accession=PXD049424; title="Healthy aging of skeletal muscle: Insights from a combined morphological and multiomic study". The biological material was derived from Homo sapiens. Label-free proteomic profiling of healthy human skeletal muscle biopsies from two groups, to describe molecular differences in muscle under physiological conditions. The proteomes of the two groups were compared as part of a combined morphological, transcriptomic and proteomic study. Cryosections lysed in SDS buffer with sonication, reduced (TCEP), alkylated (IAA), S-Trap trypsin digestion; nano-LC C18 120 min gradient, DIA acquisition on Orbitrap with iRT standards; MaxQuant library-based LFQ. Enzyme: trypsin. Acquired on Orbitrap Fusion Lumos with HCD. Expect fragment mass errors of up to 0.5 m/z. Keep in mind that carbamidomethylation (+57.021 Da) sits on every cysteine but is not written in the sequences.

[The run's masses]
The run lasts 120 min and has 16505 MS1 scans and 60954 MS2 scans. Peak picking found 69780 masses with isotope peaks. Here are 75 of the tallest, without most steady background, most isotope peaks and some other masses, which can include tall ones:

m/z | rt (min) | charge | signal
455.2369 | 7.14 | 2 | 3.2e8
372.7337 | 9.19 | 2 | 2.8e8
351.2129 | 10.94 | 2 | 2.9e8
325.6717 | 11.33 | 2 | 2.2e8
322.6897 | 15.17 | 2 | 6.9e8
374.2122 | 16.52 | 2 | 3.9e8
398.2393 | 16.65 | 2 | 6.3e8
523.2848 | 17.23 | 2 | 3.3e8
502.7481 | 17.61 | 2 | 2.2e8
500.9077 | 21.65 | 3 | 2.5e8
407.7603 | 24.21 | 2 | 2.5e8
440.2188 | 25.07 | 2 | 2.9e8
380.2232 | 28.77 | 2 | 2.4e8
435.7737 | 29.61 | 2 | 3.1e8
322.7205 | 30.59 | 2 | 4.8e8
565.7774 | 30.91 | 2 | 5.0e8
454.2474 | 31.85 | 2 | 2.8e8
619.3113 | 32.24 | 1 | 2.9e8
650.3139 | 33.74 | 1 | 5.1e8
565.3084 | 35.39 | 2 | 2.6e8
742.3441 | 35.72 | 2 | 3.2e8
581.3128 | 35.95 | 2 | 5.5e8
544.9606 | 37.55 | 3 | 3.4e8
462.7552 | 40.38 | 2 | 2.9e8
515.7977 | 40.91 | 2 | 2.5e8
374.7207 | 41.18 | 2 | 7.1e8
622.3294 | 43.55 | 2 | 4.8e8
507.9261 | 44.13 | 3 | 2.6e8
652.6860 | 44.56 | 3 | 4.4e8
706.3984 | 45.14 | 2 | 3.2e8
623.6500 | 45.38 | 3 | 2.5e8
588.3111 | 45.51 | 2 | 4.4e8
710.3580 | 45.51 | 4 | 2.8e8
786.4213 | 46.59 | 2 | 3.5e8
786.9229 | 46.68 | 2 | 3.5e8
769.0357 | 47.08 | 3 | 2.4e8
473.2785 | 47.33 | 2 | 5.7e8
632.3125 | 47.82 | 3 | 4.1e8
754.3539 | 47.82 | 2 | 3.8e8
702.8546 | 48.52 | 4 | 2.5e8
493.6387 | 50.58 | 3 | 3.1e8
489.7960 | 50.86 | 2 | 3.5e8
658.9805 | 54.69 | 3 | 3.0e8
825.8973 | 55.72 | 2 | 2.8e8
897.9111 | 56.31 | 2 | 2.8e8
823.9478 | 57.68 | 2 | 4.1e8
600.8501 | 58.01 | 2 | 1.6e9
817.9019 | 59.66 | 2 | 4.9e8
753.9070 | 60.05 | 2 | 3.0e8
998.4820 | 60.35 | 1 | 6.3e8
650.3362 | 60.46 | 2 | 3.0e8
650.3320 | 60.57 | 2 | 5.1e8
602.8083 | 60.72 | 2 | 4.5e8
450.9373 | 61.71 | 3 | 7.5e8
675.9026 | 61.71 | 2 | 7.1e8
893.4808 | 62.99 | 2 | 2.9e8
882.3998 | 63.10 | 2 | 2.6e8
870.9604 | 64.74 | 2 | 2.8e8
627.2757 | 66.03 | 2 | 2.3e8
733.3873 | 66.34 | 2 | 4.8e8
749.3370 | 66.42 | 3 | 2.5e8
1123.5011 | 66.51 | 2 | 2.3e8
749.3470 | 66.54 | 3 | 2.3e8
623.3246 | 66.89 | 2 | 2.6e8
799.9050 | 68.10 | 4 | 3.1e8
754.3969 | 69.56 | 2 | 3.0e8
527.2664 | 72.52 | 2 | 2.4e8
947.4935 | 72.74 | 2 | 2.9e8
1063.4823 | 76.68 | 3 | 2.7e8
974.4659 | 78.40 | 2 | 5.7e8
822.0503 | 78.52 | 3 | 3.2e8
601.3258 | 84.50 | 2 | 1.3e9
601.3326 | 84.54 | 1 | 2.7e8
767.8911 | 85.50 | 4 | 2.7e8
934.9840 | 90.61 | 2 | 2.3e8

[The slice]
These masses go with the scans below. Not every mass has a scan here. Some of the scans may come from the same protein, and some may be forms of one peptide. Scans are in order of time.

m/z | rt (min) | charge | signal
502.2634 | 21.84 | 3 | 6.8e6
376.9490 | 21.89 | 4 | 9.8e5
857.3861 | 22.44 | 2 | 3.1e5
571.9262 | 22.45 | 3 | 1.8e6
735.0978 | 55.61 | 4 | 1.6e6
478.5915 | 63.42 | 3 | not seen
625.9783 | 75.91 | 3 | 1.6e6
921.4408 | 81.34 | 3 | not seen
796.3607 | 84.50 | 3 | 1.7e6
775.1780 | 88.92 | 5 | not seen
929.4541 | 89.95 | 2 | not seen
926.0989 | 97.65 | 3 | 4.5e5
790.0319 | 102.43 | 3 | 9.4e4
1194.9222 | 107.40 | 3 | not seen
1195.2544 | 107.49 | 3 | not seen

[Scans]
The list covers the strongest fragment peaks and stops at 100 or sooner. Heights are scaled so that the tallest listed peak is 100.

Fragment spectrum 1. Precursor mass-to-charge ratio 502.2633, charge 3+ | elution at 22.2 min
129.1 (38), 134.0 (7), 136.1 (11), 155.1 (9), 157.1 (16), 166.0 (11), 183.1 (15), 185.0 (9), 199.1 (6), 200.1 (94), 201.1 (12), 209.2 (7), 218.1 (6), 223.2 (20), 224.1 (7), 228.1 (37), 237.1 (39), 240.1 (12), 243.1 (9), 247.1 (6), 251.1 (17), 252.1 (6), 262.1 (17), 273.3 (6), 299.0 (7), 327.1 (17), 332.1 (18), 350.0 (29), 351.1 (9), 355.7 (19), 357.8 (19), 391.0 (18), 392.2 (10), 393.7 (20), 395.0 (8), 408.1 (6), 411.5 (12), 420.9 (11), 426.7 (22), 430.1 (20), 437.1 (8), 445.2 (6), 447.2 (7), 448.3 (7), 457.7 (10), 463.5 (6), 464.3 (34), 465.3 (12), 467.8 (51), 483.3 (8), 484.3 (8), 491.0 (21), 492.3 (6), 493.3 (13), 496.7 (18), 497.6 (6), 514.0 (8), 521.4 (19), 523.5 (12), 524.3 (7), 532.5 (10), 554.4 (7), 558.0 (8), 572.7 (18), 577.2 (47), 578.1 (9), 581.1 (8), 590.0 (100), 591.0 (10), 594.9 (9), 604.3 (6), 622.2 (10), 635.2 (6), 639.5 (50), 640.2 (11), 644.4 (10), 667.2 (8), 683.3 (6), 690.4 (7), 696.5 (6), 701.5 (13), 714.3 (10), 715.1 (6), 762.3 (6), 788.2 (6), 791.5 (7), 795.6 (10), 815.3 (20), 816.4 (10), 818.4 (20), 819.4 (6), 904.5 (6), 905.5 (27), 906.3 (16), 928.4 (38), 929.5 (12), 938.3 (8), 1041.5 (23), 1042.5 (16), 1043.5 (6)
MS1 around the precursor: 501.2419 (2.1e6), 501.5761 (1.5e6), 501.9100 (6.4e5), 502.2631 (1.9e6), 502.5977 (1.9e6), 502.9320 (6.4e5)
Call: NLVHIITHGEEKD, firm
Marked peaks: 134.0 y1, 200.1 a2, 228.1 b2, 262.1 y2, 327.1 b3, 357.8 y6^2, 391.0 y3, 408.1 y7^2, 447.2 b4-NH3, 464.3 b4 or y12^3, 484.3 b9-H2O^2, 493.3 b9^2, 521.4 y9^2, 558.0 b10^2, 577.2 y5, 578.1 y5+i, 590.0 y10^2, 622.2 b11^2, 639.5 y11^2, 690.4 b6, 714.3 y6, 715.1 y6+i, 791.5 b7, 815.3 y7, 816.4 y7+i, 928.4 y8, 929.5 y8+i, 1041.5 y9, 1042.5 y9+i

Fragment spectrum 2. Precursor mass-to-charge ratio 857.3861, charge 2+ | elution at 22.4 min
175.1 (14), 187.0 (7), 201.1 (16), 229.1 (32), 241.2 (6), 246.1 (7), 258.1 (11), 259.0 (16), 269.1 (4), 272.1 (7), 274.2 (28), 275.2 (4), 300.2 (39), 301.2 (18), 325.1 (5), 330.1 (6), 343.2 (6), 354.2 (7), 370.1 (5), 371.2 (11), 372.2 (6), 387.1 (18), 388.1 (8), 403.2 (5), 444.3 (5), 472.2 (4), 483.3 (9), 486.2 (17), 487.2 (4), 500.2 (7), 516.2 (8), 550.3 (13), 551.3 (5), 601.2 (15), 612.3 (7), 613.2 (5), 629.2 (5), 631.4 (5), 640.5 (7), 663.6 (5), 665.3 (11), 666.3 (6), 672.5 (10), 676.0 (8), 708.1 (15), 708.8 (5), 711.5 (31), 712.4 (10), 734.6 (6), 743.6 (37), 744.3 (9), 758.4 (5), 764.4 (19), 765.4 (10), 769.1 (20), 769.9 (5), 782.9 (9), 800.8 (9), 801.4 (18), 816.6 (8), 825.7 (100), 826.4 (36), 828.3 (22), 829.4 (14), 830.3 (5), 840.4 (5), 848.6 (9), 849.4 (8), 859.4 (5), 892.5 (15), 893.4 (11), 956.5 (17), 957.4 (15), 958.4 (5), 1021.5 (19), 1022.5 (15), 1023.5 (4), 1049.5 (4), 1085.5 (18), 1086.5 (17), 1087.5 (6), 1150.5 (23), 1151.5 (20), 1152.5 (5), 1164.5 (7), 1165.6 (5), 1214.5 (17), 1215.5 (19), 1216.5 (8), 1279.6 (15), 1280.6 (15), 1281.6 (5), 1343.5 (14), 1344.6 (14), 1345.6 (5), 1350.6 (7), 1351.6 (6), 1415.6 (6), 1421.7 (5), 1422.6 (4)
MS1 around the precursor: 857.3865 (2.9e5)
Call: IDAAEEEKYDM(ox)EVR, firm
Marked peaks: 175.1 y1, 201.1 a2, 229.1 b2, 272.1 a3, 274.2 y2, 300.2 b3, 343.2 a4, 354.2 b4-NH3, 371.2 b4, 403.2 y3, 472.2 a5, 500.2 b5, 550.3 y4, 551.3 y4+i, 601.2 a6, 612.3 b6-NH3, 629.2 b6, 665.3 y5, 666.3 y5+i, 672.5 y10^2, 743.6 y12^2, 758.4 b7, 800.8 y13^2, 828.3 y6, 829.4 y6+i, 848.6 prec-H2O^2, 956.5 y7, 1021.5 a9, 1049.5 b9, 1085.5 y8, 1164.5 b10, 1165.6 b10+i, 1214.5 y9, 1343.5 y10, 1344.6 y10+i

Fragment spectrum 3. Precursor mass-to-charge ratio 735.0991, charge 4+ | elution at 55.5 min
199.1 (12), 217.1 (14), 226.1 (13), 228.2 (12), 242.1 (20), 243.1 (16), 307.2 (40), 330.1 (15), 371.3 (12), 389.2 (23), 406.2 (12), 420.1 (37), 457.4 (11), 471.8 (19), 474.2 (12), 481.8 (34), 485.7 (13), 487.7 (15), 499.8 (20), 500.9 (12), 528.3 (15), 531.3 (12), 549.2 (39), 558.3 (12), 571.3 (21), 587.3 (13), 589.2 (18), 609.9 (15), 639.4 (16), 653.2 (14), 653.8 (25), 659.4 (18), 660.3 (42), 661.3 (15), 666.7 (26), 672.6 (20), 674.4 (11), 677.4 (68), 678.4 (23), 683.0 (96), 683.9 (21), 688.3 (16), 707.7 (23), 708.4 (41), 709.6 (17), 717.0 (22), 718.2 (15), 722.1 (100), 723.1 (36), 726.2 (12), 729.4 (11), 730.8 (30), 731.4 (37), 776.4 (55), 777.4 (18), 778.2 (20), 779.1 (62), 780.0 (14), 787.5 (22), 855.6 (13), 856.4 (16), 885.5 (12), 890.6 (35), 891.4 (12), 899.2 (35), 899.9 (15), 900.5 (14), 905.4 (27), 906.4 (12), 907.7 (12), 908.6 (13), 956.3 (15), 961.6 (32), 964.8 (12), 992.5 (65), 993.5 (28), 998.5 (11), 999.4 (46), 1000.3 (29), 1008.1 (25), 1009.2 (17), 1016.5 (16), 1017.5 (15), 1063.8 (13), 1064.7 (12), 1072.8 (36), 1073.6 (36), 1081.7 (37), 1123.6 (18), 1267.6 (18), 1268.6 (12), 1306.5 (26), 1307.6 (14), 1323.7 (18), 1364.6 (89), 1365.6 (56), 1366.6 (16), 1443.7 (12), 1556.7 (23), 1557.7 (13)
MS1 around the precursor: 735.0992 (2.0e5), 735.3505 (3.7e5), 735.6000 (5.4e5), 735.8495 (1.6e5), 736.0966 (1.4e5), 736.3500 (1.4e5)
Call: QNYLAEHCPPLHIPGSMSEVQELCK, firm
Marked peaks: 226.1 b2-NH3, 307.2 y2, 406.2 b3, 420.1 y3, 549.2 y4, 660.3 y5-NH3, 661.3 y5-NH3+i, 677.4 y5, 678.4 y5+i, 683.0 y12^2, 776.4 y6, 777.4 y6+i, 787.5 b13^2, 855.6 b15-H2O^2 or y15-H2O^2, 856.4 b7, 899.2 y23^3 or b16-H2O^2, 905.4 y7, 906.4 y7+i, 961.6 y17^2, 992.5 y8, 993.5 y8+i, 999.4 b8-NH3, 1000.3 b8-NH3+i, 1008.1 b18-H2O^2, 1016.5 b8, 1081.7 b19^2, 1123.6 y9, 1267.6 y11, 1268.6 y11+i, 1306.5 b11-NH3, 1307.6 b11-NH3+i, 1323.7 b11, 1364.6 y12, 1365.6 y12+i

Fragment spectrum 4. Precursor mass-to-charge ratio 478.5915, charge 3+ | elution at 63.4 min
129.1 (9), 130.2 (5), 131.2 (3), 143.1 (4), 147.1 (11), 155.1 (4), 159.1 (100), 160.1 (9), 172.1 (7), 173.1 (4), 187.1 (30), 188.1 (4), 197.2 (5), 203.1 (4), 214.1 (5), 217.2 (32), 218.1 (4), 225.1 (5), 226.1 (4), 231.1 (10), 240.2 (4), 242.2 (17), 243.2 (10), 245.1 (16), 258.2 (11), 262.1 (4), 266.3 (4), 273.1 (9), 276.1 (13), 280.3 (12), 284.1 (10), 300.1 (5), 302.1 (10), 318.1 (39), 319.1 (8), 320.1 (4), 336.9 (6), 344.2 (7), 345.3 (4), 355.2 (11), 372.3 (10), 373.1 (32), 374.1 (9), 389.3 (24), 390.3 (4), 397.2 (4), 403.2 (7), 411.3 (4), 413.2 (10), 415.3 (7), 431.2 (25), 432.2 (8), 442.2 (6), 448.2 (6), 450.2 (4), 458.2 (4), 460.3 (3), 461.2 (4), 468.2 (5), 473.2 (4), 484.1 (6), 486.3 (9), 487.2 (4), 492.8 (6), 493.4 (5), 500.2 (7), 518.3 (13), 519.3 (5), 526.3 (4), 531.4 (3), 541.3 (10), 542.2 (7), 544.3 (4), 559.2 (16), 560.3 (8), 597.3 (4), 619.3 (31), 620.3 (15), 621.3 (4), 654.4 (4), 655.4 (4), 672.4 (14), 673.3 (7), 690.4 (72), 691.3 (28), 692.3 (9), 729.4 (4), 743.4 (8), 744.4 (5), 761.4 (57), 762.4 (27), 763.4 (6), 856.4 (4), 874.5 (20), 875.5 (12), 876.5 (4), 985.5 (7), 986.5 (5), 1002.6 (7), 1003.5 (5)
Call: SVMLQIAATELEK picked at isotope +1, tentative; else SVMLQ(deam)IAATELEK, speculative
Marked peaks (top candidate): 129.1 y1-H2O, 147.1 y1, 159.1 a2, 187.1 b2, 258.2 y2-H2O, 276.1 y2, 280.3 b5^2, 300.1 b3-H2O, 318.1 b3, 389.3 y3, 390.3 y3+i, 413.2 b4-H2O, 431.2 b4, 432.2 b4+i, 518.3 y4, 519.3 y4+i, 541.3 b5-H2O, 559.2 b5, 560.3 b5+i, 619.3 y5, 620.3 y5+i, 672.4 b6, 690.4 y6, 691.3 y6+i, 743.4 b7, 744.4 b7+i, 761.4 y7, 762.4 y7+i, 874.5 y8, 875.5 y8+i, 1002.6 y9, 1003.5 y9+i

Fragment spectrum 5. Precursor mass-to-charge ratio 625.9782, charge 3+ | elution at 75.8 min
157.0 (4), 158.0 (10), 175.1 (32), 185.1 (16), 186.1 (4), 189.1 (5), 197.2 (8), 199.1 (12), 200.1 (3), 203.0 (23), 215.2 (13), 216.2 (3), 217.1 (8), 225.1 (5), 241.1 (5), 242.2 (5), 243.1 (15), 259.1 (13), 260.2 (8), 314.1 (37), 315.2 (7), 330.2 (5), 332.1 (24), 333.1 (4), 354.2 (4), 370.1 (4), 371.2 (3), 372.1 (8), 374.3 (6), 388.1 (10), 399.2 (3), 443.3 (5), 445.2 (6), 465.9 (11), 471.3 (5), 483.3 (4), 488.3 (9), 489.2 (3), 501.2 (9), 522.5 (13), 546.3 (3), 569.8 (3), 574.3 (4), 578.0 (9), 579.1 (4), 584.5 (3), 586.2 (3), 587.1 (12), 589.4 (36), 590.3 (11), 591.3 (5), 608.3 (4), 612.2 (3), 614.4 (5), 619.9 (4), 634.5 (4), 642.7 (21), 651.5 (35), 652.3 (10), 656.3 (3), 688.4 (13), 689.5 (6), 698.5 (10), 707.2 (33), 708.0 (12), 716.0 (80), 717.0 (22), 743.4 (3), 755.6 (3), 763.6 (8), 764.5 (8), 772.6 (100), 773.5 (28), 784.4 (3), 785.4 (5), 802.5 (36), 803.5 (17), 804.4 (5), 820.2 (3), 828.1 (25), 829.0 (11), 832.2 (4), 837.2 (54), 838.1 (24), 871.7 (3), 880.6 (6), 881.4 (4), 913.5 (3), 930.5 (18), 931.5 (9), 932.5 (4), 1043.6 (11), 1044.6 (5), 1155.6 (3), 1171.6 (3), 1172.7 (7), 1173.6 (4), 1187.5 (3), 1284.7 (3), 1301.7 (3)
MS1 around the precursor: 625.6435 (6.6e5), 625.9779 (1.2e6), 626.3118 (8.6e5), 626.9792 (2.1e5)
Call: CGDLEEELKNVTNNLK, firm
Marked peaks: 243.1 y2-NH3, 374.3 y3, 465.9 y8^2, 488.3 y4, 489.2 y4+i, 522.5 y9^2, 578.0 y10-H2O^2, 587.1 y10^2, 589.4 y5, 590.3 y5+i, 651.5 y11^2, 688.4 y6, 689.5 y6+i, 707.2 y12-H2O^2, 716.0 y12^2, 772.6 y13^2, 802.5 y7, 803.5 y7+i, 930.5 y8, 931.5 y8+i, 1043.6 y9, 1044.6 y9+i, 1172.7 y10, 1173.6 y10+i, 1301.7 y11

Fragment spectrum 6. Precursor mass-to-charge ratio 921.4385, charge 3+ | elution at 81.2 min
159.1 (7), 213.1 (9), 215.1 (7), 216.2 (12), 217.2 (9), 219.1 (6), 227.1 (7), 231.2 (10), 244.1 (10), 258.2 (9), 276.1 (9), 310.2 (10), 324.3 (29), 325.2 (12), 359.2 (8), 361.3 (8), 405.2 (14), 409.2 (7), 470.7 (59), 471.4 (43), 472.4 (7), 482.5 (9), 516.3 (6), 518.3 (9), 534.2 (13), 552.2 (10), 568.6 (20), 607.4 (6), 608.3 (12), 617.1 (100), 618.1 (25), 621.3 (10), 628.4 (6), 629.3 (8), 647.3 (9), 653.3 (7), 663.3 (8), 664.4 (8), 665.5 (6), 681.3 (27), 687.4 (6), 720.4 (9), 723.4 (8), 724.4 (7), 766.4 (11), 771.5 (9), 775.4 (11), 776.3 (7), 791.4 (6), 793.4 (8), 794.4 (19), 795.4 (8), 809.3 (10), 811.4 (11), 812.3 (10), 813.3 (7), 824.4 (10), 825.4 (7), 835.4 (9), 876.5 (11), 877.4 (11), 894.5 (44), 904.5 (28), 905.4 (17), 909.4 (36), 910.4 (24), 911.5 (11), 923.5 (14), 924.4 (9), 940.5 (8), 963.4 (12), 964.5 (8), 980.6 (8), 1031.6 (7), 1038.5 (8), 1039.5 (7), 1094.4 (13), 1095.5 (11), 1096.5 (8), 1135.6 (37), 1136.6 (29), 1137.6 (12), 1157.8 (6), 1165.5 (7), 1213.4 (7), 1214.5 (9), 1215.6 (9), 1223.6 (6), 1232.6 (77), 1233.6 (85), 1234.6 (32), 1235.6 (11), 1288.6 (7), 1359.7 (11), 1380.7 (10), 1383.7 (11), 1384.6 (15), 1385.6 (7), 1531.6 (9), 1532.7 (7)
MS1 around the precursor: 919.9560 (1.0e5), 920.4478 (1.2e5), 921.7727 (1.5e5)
Call: no reliable match

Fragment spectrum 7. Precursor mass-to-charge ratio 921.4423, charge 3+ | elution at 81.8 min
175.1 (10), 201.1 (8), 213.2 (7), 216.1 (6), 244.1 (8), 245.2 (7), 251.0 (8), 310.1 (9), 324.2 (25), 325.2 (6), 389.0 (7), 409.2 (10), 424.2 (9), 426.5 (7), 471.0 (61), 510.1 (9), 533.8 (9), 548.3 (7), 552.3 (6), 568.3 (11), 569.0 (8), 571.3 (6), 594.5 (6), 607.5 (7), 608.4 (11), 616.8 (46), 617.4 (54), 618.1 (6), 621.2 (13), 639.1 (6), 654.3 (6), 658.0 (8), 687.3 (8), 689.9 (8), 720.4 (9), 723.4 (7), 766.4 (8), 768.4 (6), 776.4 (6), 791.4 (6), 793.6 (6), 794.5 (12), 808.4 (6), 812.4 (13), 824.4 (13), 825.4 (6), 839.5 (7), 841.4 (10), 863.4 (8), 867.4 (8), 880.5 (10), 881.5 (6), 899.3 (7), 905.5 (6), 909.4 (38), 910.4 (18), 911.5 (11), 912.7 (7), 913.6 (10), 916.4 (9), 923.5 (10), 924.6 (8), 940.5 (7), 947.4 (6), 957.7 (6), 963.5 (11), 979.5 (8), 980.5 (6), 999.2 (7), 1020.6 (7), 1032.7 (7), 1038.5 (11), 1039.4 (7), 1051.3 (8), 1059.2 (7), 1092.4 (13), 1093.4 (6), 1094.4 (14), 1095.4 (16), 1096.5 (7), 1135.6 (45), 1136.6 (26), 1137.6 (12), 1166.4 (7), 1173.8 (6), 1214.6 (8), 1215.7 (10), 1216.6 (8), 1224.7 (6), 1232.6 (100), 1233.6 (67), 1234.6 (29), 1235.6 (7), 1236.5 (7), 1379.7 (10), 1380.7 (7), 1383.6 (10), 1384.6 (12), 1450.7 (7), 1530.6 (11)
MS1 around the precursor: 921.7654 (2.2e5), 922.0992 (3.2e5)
Call: none found

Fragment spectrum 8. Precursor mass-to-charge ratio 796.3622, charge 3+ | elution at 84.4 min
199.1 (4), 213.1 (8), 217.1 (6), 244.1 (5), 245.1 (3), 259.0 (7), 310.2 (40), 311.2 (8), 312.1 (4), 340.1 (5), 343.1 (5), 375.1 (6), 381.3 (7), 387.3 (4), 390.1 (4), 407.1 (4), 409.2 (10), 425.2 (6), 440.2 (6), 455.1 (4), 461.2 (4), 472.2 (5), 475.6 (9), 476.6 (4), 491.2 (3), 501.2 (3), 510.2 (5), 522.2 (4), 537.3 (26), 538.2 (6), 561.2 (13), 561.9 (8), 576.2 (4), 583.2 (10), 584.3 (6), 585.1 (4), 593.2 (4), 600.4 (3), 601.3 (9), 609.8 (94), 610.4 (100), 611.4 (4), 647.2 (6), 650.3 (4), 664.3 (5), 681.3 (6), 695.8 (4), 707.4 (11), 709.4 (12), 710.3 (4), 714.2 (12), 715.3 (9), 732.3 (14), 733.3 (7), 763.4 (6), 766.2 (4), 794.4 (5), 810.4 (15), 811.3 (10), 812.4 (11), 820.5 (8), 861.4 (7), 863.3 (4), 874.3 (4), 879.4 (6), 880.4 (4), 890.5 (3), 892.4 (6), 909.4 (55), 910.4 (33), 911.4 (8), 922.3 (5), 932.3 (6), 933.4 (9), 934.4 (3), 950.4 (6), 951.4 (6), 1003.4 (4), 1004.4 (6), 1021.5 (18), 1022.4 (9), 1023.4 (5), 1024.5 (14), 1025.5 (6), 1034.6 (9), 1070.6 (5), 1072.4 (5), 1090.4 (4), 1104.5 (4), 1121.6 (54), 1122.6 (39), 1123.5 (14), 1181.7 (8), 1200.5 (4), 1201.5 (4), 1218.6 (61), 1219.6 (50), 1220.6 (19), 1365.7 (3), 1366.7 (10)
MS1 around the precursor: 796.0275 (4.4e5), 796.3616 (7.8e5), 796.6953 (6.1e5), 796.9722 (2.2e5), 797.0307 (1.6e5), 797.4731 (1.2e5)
Call: EEVDQMFAAFPPDVTGNLDYK picked at isotope +1, tentative; else EEVDQMFAAFPPDVTGN(deam)LDYK, speculative
Marked peaks (top candidate): 213.1 y3^2, 259.0 b2, 310.2 y2, 340.1 b3-H2O, 425.2 y3, 561.2 y10^2, 583.2 b5-H2O, 601.3 b5, 609.8 y11^2, 709.4 y6, 710.3 y6+i, 714.2 b6-H2O, 732.3 b6, 733.3 b6+i, 810.4 y7, 811.3 y7+i, 861.4 b7-H2O, 879.4 b7, 880.4 b7+i, 909.4 y8, 910.4 y8+i, 933.4 b8-NH3, 934.4 b8-NH3+i, 950.4 b8, 1003.4 b9-H2O, 1004.4 b9-NH3, 1021.5 b9, 1022.4 b9+i, 1024.5 y9, 1025.5 y9+i, 1121.6 y10, 1122.6 y10+i, 1218.6 y11, 1219.6 y11+i, 1365.7 y12

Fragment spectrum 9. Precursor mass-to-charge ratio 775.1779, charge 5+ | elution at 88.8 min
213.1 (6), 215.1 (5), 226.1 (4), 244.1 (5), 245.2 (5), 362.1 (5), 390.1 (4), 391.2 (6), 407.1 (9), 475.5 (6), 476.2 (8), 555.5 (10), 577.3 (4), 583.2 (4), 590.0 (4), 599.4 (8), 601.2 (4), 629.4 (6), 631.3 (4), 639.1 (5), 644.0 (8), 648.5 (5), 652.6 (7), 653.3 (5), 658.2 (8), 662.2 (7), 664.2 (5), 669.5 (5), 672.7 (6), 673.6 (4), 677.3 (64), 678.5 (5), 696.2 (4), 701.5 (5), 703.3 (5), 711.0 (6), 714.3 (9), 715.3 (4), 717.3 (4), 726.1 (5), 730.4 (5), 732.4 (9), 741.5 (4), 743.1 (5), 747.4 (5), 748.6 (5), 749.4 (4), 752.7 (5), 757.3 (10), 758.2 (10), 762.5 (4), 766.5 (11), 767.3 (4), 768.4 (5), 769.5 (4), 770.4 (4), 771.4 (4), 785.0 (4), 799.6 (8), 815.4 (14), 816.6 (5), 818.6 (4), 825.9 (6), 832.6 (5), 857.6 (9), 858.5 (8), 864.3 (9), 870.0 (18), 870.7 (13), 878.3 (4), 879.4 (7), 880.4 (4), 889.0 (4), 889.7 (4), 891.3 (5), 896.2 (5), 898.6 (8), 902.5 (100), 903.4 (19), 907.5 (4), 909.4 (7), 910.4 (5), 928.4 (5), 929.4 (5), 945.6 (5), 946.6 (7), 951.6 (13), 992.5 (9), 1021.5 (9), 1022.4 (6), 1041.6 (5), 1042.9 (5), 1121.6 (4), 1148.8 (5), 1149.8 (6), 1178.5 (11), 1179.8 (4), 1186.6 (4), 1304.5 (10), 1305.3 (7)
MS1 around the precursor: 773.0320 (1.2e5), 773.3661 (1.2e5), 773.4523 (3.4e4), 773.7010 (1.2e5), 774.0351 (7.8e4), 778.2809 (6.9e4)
Against scan 1, this peptide measures about 2367.09 Da heavier. Shared peaks include scan 1's y3, y5, y6, y7, y8 and y9.
Call: EEVDQMFAAFPPDVTGNLDYKNLVHIITHGEEKD, firm
Marked peaks: 244.1 y2-H2O, 245.2 y2-NH3, 391.2 y3, 577.3 y5, 601.2 b5, 714.3 y6, 732.4 b6 or y19^3, 815.4 y7, 816.6 y7+i, 870.0 y23^3, 879.4 b7, 880.4 b7+i, 902.5 y24^3, 928.4 y8, 951.6 y25^3, 1021.5 b9, 1022.4 b9+i, 1041.6 y9, 1178.5 y10, 1304.5 y23^2

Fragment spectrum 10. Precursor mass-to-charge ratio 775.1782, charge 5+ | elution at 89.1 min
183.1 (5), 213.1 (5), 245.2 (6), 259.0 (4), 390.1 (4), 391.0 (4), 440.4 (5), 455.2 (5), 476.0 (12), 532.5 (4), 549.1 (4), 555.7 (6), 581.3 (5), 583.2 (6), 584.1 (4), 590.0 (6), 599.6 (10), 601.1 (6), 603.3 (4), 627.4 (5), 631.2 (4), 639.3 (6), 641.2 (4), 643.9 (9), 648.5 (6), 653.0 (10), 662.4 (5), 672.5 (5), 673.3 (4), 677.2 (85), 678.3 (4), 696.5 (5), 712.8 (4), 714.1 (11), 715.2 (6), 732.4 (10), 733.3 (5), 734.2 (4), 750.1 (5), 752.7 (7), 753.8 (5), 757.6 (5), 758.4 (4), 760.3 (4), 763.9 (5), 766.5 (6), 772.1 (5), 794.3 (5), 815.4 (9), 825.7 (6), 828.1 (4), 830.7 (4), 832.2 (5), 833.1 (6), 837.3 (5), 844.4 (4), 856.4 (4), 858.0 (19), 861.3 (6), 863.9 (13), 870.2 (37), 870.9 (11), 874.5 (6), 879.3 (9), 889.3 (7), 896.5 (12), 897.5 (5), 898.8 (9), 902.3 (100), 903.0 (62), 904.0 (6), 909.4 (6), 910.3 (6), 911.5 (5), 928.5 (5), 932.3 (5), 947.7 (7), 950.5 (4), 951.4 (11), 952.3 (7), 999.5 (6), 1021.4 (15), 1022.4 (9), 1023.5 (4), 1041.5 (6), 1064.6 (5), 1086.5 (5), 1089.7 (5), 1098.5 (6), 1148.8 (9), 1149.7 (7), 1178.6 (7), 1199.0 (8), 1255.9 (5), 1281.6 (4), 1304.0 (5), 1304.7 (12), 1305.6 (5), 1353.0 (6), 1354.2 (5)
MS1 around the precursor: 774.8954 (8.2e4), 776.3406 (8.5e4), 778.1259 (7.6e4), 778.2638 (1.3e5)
Same precursor as scan 9 and at about the same time. Recurring here: scan 9's b9, y7, y8, y9, y10, y23^3, y24^3 and y25^3.
Call: EEVDQMFAAFPPDVTGNLDYKNLVHIITHGEEKD, firm
Marked peaks: 259.0 b2, 455.2 b4-H2O, 476.0 b8^2, 583.2 b5-H2O, 601.1 b5, 714.1 y6 or b6-H2O, 732.4 b6, 733.3 b6+i, 815.4 y7, 861.3 b7-H2O, 863.9 y23-H2O^3, 870.2 y23^3, 879.3 b7, 896.5 y24-H2O^3 or y24-NH3^3, 898.8 y15^2, 902.3 y24^3, 928.5 y8, 932.3 b8-H2O, 950.5 b8, 951.4 y25^3, 1021.4 b9, 1022.4 b9+i, 1041.5 y9, 1148.8 y20^2, 1178.6 y10

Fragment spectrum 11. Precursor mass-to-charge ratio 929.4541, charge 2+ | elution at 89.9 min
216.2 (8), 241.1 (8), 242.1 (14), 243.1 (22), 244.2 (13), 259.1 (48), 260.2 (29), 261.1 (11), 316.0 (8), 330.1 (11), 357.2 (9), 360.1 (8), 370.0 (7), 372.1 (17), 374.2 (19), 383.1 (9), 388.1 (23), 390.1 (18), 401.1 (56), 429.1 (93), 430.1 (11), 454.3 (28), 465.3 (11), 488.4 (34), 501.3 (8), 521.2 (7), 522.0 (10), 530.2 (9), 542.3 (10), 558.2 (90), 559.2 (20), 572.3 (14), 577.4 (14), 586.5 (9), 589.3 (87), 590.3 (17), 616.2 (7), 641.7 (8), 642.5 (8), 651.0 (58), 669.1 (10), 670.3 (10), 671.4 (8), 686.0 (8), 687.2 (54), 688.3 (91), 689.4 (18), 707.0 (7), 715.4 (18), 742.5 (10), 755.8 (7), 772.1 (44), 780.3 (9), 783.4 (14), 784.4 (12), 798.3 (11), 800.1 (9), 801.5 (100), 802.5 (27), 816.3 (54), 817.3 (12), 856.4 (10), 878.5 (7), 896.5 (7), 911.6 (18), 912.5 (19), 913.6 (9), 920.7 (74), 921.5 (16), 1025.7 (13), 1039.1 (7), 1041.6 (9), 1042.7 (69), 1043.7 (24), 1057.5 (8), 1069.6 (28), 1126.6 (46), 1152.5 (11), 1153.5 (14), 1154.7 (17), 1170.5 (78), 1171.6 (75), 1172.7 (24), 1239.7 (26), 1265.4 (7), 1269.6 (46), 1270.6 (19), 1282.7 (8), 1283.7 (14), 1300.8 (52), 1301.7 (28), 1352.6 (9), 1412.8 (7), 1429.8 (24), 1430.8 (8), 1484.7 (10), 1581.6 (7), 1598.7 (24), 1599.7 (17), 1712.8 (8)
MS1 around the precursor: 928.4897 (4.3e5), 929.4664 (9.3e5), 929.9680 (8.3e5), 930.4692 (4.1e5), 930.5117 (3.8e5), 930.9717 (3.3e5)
Call: CGDLEE(-h2o)ELKNVTNNLK, tentative; else CGDLE(-h2o)EELKNVTNNLK, speculative; else CGD(-h2o)LEEELKNVTNNLK, speculative; else CGDLEEE(-h2o)LKNVTNNLK, speculative
Marked peaks (top candidate): 242.1 y2-H2O, 260.2 y2, 374.2 y3, 488.4 y4, 589.3 y5, 590.3 y5+i, 686.0 b12^2, 688.3 y6, 689.4 y6+i, 707.0 y12^2, 800.1 b14^2, 802.5 y7, 856.4 b15^2, 912.5 y8-H2O, 920.7 prec-H2O^2, 1025.7 y9-H2O, 1043.7 y9, 1152.5 b10-H2O, 1153.5 b10-NH3, 1154.7 y10-H2O, 1170.5 b10, 1172.7 y10, 1269.6 b11, 1270.6 b11+i, 1283.7 y11, 1352.6 b12-H2O, 1412.8 y12, 1484.7 b13, 1581.6 b14-NH3, 1598.7 b14, 1599.7 b14+i

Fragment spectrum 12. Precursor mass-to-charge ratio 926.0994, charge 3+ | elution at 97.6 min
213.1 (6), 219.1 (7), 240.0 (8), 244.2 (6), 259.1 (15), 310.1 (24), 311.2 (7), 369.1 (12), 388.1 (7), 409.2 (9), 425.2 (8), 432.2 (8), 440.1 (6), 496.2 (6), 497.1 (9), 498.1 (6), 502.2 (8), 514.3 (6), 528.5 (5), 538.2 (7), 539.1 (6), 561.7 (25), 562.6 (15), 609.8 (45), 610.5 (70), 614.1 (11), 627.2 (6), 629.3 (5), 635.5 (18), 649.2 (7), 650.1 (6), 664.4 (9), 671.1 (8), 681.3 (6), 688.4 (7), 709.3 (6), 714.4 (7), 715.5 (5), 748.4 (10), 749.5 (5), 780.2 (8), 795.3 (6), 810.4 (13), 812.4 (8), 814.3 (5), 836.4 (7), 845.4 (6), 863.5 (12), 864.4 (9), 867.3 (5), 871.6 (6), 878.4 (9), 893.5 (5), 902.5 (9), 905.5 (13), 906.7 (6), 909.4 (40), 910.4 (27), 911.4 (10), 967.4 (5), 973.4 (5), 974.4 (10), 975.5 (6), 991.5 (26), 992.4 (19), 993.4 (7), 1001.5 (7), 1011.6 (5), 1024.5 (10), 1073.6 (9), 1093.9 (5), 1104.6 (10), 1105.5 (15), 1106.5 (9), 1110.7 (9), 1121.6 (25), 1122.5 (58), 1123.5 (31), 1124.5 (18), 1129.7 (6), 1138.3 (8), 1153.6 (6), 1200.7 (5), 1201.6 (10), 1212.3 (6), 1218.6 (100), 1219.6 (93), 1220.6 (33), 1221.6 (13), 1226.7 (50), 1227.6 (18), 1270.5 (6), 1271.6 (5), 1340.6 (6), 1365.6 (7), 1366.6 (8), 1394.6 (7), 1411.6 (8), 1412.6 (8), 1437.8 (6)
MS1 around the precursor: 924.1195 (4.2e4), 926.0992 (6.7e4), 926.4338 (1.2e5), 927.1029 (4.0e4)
Call: (fo)-FSKEEVDQMFAAFPPDVTGNLDYK, tentative; else FS(fo)KEEVDQMFAAFPPDVTGNLDYK, speculative; else FSK(fo)EEVDQMFAAFPPDVTGNLDYK, speculative
Marked peaks (top candidate): 310.1 y2, 425.2 y3, 432.2 b7^2, 502.2 b4-H2O, 538.2 y4, 561.7 b9^2 or y10^2, 609.8 y11^2, 635.5 b10^2, 649.2 b5, 671.1 b11^2, 709.3 y6, 748.4 b6, 749.5 b6+i, 810.4 y7, 845.4 b7-H2O, 863.5 b7, 893.5 y16^2, 909.4 y8, 910.4 y8+i, 973.4 b8-H2O, 974.4 b8-NH3, 975.5 b8-NH3+i, 991.5 b8, 992.4 b8+i, 1024.5 y9, 1104.6 y10-NH3 or b9-H2O, 1105.5 b9-NH3, 1106.5 b9-NH3+i, 1121.6 y10, 1122.5 b9, 1123.5 b9+i, 1201.6 y11-NH3, 1218.6 y11, 1219.6 y11+i, 1340.6 b11, 1365.6 y12, 1411.6 b12, 1412.6 b12+i

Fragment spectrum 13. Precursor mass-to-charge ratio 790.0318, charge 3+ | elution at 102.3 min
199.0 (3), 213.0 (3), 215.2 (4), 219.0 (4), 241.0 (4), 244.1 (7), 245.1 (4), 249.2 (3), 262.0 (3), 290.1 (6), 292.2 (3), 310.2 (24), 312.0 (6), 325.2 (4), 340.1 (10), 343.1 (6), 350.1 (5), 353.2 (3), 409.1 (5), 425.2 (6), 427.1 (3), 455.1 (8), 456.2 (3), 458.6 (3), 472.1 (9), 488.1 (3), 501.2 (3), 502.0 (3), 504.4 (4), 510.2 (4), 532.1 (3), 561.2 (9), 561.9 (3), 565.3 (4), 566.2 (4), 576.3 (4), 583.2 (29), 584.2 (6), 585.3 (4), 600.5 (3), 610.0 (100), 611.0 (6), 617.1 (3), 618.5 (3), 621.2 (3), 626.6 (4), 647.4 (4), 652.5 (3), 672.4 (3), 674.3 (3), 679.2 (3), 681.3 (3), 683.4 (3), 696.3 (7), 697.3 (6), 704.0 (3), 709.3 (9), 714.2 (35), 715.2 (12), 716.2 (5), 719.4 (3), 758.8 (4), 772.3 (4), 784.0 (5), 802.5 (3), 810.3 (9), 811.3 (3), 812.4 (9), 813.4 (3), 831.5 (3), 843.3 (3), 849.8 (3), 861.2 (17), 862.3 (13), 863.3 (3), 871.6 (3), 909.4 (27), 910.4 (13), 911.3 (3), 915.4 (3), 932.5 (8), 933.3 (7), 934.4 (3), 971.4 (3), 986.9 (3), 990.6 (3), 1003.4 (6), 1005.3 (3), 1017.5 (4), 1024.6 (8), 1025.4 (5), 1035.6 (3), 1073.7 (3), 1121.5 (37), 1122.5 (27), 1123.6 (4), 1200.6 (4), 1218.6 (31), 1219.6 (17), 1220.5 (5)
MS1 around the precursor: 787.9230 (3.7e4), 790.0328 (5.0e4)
Call: EEVD(-h2o)QMFAAFPPDVTGNLDYK, speculative; else EE(-h2o)VDQMFAAFPPDVTGNLDYK, speculative; else E(-h2o)EVDQMFAAFPPDVTGNLDYK, speculative
Marked peaks (top candidate): 241.0 b2-H2O, 310.2 y2, 340.1 b3-H2O, 425.2 y3, 455.1 b4, 456.2 b4+i, 561.2 y10^2, 583.2 b5, 584.2 b5+i, 610.0 y11^2, 696.3 b6-H2O, 709.3 y6, 714.2 b6, 715.2 b6+i, 810.3 y7, 811.3 y7+i, 843.3 b7-H2O, 861.2 b7, 909.4 y8, 910.4 y8+i, 932.5 b8, 1003.4 b9, 1121.5 y10, 1122.5 y10+i, 1218.6 y11, 1219.6 y11+i

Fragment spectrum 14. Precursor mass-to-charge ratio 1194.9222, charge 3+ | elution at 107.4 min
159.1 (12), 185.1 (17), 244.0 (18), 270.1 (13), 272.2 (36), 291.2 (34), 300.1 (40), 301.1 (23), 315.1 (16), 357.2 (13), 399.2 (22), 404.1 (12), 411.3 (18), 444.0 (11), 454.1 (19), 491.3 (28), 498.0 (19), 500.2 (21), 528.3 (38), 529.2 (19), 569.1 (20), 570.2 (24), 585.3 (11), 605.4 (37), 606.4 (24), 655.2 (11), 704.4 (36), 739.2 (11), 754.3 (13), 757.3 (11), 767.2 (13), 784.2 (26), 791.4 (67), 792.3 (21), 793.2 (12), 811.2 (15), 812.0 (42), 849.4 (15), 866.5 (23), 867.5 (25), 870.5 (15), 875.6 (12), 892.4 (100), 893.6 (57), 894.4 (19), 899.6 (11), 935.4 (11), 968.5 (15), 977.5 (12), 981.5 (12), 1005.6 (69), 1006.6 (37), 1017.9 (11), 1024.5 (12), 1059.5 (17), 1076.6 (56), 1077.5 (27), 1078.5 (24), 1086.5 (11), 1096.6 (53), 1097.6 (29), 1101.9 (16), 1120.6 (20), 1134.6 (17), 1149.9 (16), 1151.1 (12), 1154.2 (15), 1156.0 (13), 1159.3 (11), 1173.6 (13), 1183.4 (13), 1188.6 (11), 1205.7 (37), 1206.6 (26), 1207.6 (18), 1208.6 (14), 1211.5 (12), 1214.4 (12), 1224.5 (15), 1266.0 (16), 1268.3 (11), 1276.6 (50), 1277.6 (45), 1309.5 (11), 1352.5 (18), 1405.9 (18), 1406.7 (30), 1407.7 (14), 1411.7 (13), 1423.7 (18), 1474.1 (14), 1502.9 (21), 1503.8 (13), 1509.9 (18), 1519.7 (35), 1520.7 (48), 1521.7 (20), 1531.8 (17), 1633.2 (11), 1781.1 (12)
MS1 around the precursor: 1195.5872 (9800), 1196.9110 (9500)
Call: WLVEPQIDDPNSNLEEAINEAEAITSVNSLGSK, firm
Marked peaks: 159.1 W immonium, 272.2 a2, 291.2 y3, 300.1 b2, 399.2 b3, 404.1 y4, 491.3 y5, 528.3 b4, 605.4 y6, 704.4 y7, 791.4 y8, 792.3 y8+i, 849.4 b7-NH3, 866.5 b7, 892.4 y9, 893.6 y9+i, 981.5 b8 or y19^2, 1005.6 y10, 1006.6 y10+i, 1059.5 y11-NH3, 1076.6 y11, 1077.5 y11+i, 1096.6 b9, 1097.6 b9+i, 1154.2 b20^2, 1188.6 y12-NH3, 1205.7 y12, 1206.6 y12+i, 1276.6 y13, 1277.6 y13+i, 1406.7 y27-H2O^2, 1519.7 y15

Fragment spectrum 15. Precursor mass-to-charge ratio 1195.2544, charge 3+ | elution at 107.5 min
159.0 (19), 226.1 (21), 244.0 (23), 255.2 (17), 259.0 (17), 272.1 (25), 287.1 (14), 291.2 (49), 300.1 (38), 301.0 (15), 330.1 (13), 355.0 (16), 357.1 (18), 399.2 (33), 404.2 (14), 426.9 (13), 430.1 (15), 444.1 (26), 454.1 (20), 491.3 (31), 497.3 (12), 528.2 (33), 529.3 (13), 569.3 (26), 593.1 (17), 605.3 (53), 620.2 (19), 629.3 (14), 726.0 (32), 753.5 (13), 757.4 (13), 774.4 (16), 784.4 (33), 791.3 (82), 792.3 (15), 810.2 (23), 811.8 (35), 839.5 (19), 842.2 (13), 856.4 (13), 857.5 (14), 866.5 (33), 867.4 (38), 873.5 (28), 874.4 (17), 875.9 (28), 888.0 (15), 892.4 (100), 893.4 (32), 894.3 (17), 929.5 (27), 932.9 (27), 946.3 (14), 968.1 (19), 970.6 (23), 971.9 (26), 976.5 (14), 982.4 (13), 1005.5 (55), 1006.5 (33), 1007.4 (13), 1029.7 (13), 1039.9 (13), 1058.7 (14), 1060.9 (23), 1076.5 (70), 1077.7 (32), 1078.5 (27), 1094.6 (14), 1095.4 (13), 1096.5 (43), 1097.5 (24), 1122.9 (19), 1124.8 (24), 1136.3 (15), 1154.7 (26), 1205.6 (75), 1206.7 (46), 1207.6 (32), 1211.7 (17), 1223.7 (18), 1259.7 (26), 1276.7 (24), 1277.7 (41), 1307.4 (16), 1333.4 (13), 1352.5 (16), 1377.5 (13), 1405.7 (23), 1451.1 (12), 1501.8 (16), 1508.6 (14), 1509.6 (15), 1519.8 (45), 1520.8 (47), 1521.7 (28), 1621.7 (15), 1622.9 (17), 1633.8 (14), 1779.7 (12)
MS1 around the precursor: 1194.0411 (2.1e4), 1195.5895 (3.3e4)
Call: WLVEPQIDDPNSNLEEAINEAEAITSVNSLGSK picked at isotope +1, fair; else WLVEPQIDDPNSN(deam)LEEAINEAEAITSVNSLGSK, speculative; else WLVEPQIDDPNSNLEEAIN(deam)EAEAITSVNSLGSK, speculative
Marked peaks (top candidate): 272.1 a2, 291.2 y3, 300.1 b2, 399.2 b3, 404.2 y4, 491.3 y5, 528.2 b4, 529.3 b4+i, 605.3 y6, 774.4 y8-NH3, 791.3 y8, 792.3 y8+i, 866.5 b7, 892.4 y9, 893.4 y9+i, 976.5 b17^2, 1005.5 y10, 1006.5 y10+i, 1076.5 y11, 1096.5 b9, 1097.5 b9+i, 1205.6 y12, 1206.7 y12+i, 1259.7 y13-NH3, 1276.7 y13, 1405.7 y14, 1501.8 y15-H2O, 1508.6 b13, 1509.6 b13+i, 1519.8 y15, 1520.8 y15+i, 1621.7 b14, 1622.9 b14+i

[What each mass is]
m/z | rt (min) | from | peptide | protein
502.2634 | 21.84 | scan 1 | NLVHIITHGEEKD | MYL2
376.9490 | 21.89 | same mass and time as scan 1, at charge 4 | NLVHIITHGEEKD | MYL2
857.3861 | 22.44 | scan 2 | IDAAEEEKYDM(ox)EVR | TNNI2
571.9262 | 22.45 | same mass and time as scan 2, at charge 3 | IDAAEEEKYDM(ox)EVR | TNNI2
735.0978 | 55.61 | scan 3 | QNYLAEHCPPLHIPGSMSEVQELCK | TNNI2
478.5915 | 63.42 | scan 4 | SVMLQIAATELEK picked at isotope +1 (only a guess) | TNNI2, if the peptide is right
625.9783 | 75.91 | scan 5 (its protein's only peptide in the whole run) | CGDLEEELKNVTNNLK | TPM4 (rests on one peptide)
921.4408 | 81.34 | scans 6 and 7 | not assigned | -
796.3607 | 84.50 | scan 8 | EEVDQMFAAFPPDVTGNLDYK picked at isotope +1 (only a guess) | MYL2, if the peptide is right
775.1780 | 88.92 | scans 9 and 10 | EEVDQMFAAFPPDVTGNLDYKNLVHIITHGEEKD | MYL2
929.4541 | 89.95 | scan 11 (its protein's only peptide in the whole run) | CGDLEE(-h2o)ELKNVTNNLK (site uncertain) | TPM4 (rests on one peptide)
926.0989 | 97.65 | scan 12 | (fo)-FSKEEVDQMFAAFPPDVTGNLDYK (site uncertain) | MYL2
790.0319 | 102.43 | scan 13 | EEVD(-h2o)QMFAAFPPDVTGNLDYK (site uncertain) | MYL2
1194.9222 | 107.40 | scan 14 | WLVEPQIDDPNSNLEEAINEAEAITSVNSLGSK | ENDOD1
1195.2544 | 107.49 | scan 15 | WLVEPQIDDPNSNLEEAINEAEAITSVNSLGSK picked at isotope +1 (modification uncertain) | ENDOD1

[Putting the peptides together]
- Scans 1, 9, 10, 12 and 13: 4 peptides of Myosin regulatory light chain 2, ventricular/cardiac muscle isoform (MYL2, P10916). These scans cover residues 130-166 of its 166 residues. Scan 8 may belong here too.
- Scans 2 and 3: 2 peptides of Troponin I, fast skeletal muscle (TNNI2, P48788). These scans cover residues 42-66 and 72-85 of its 182 residues. Scan 4 may belong here too.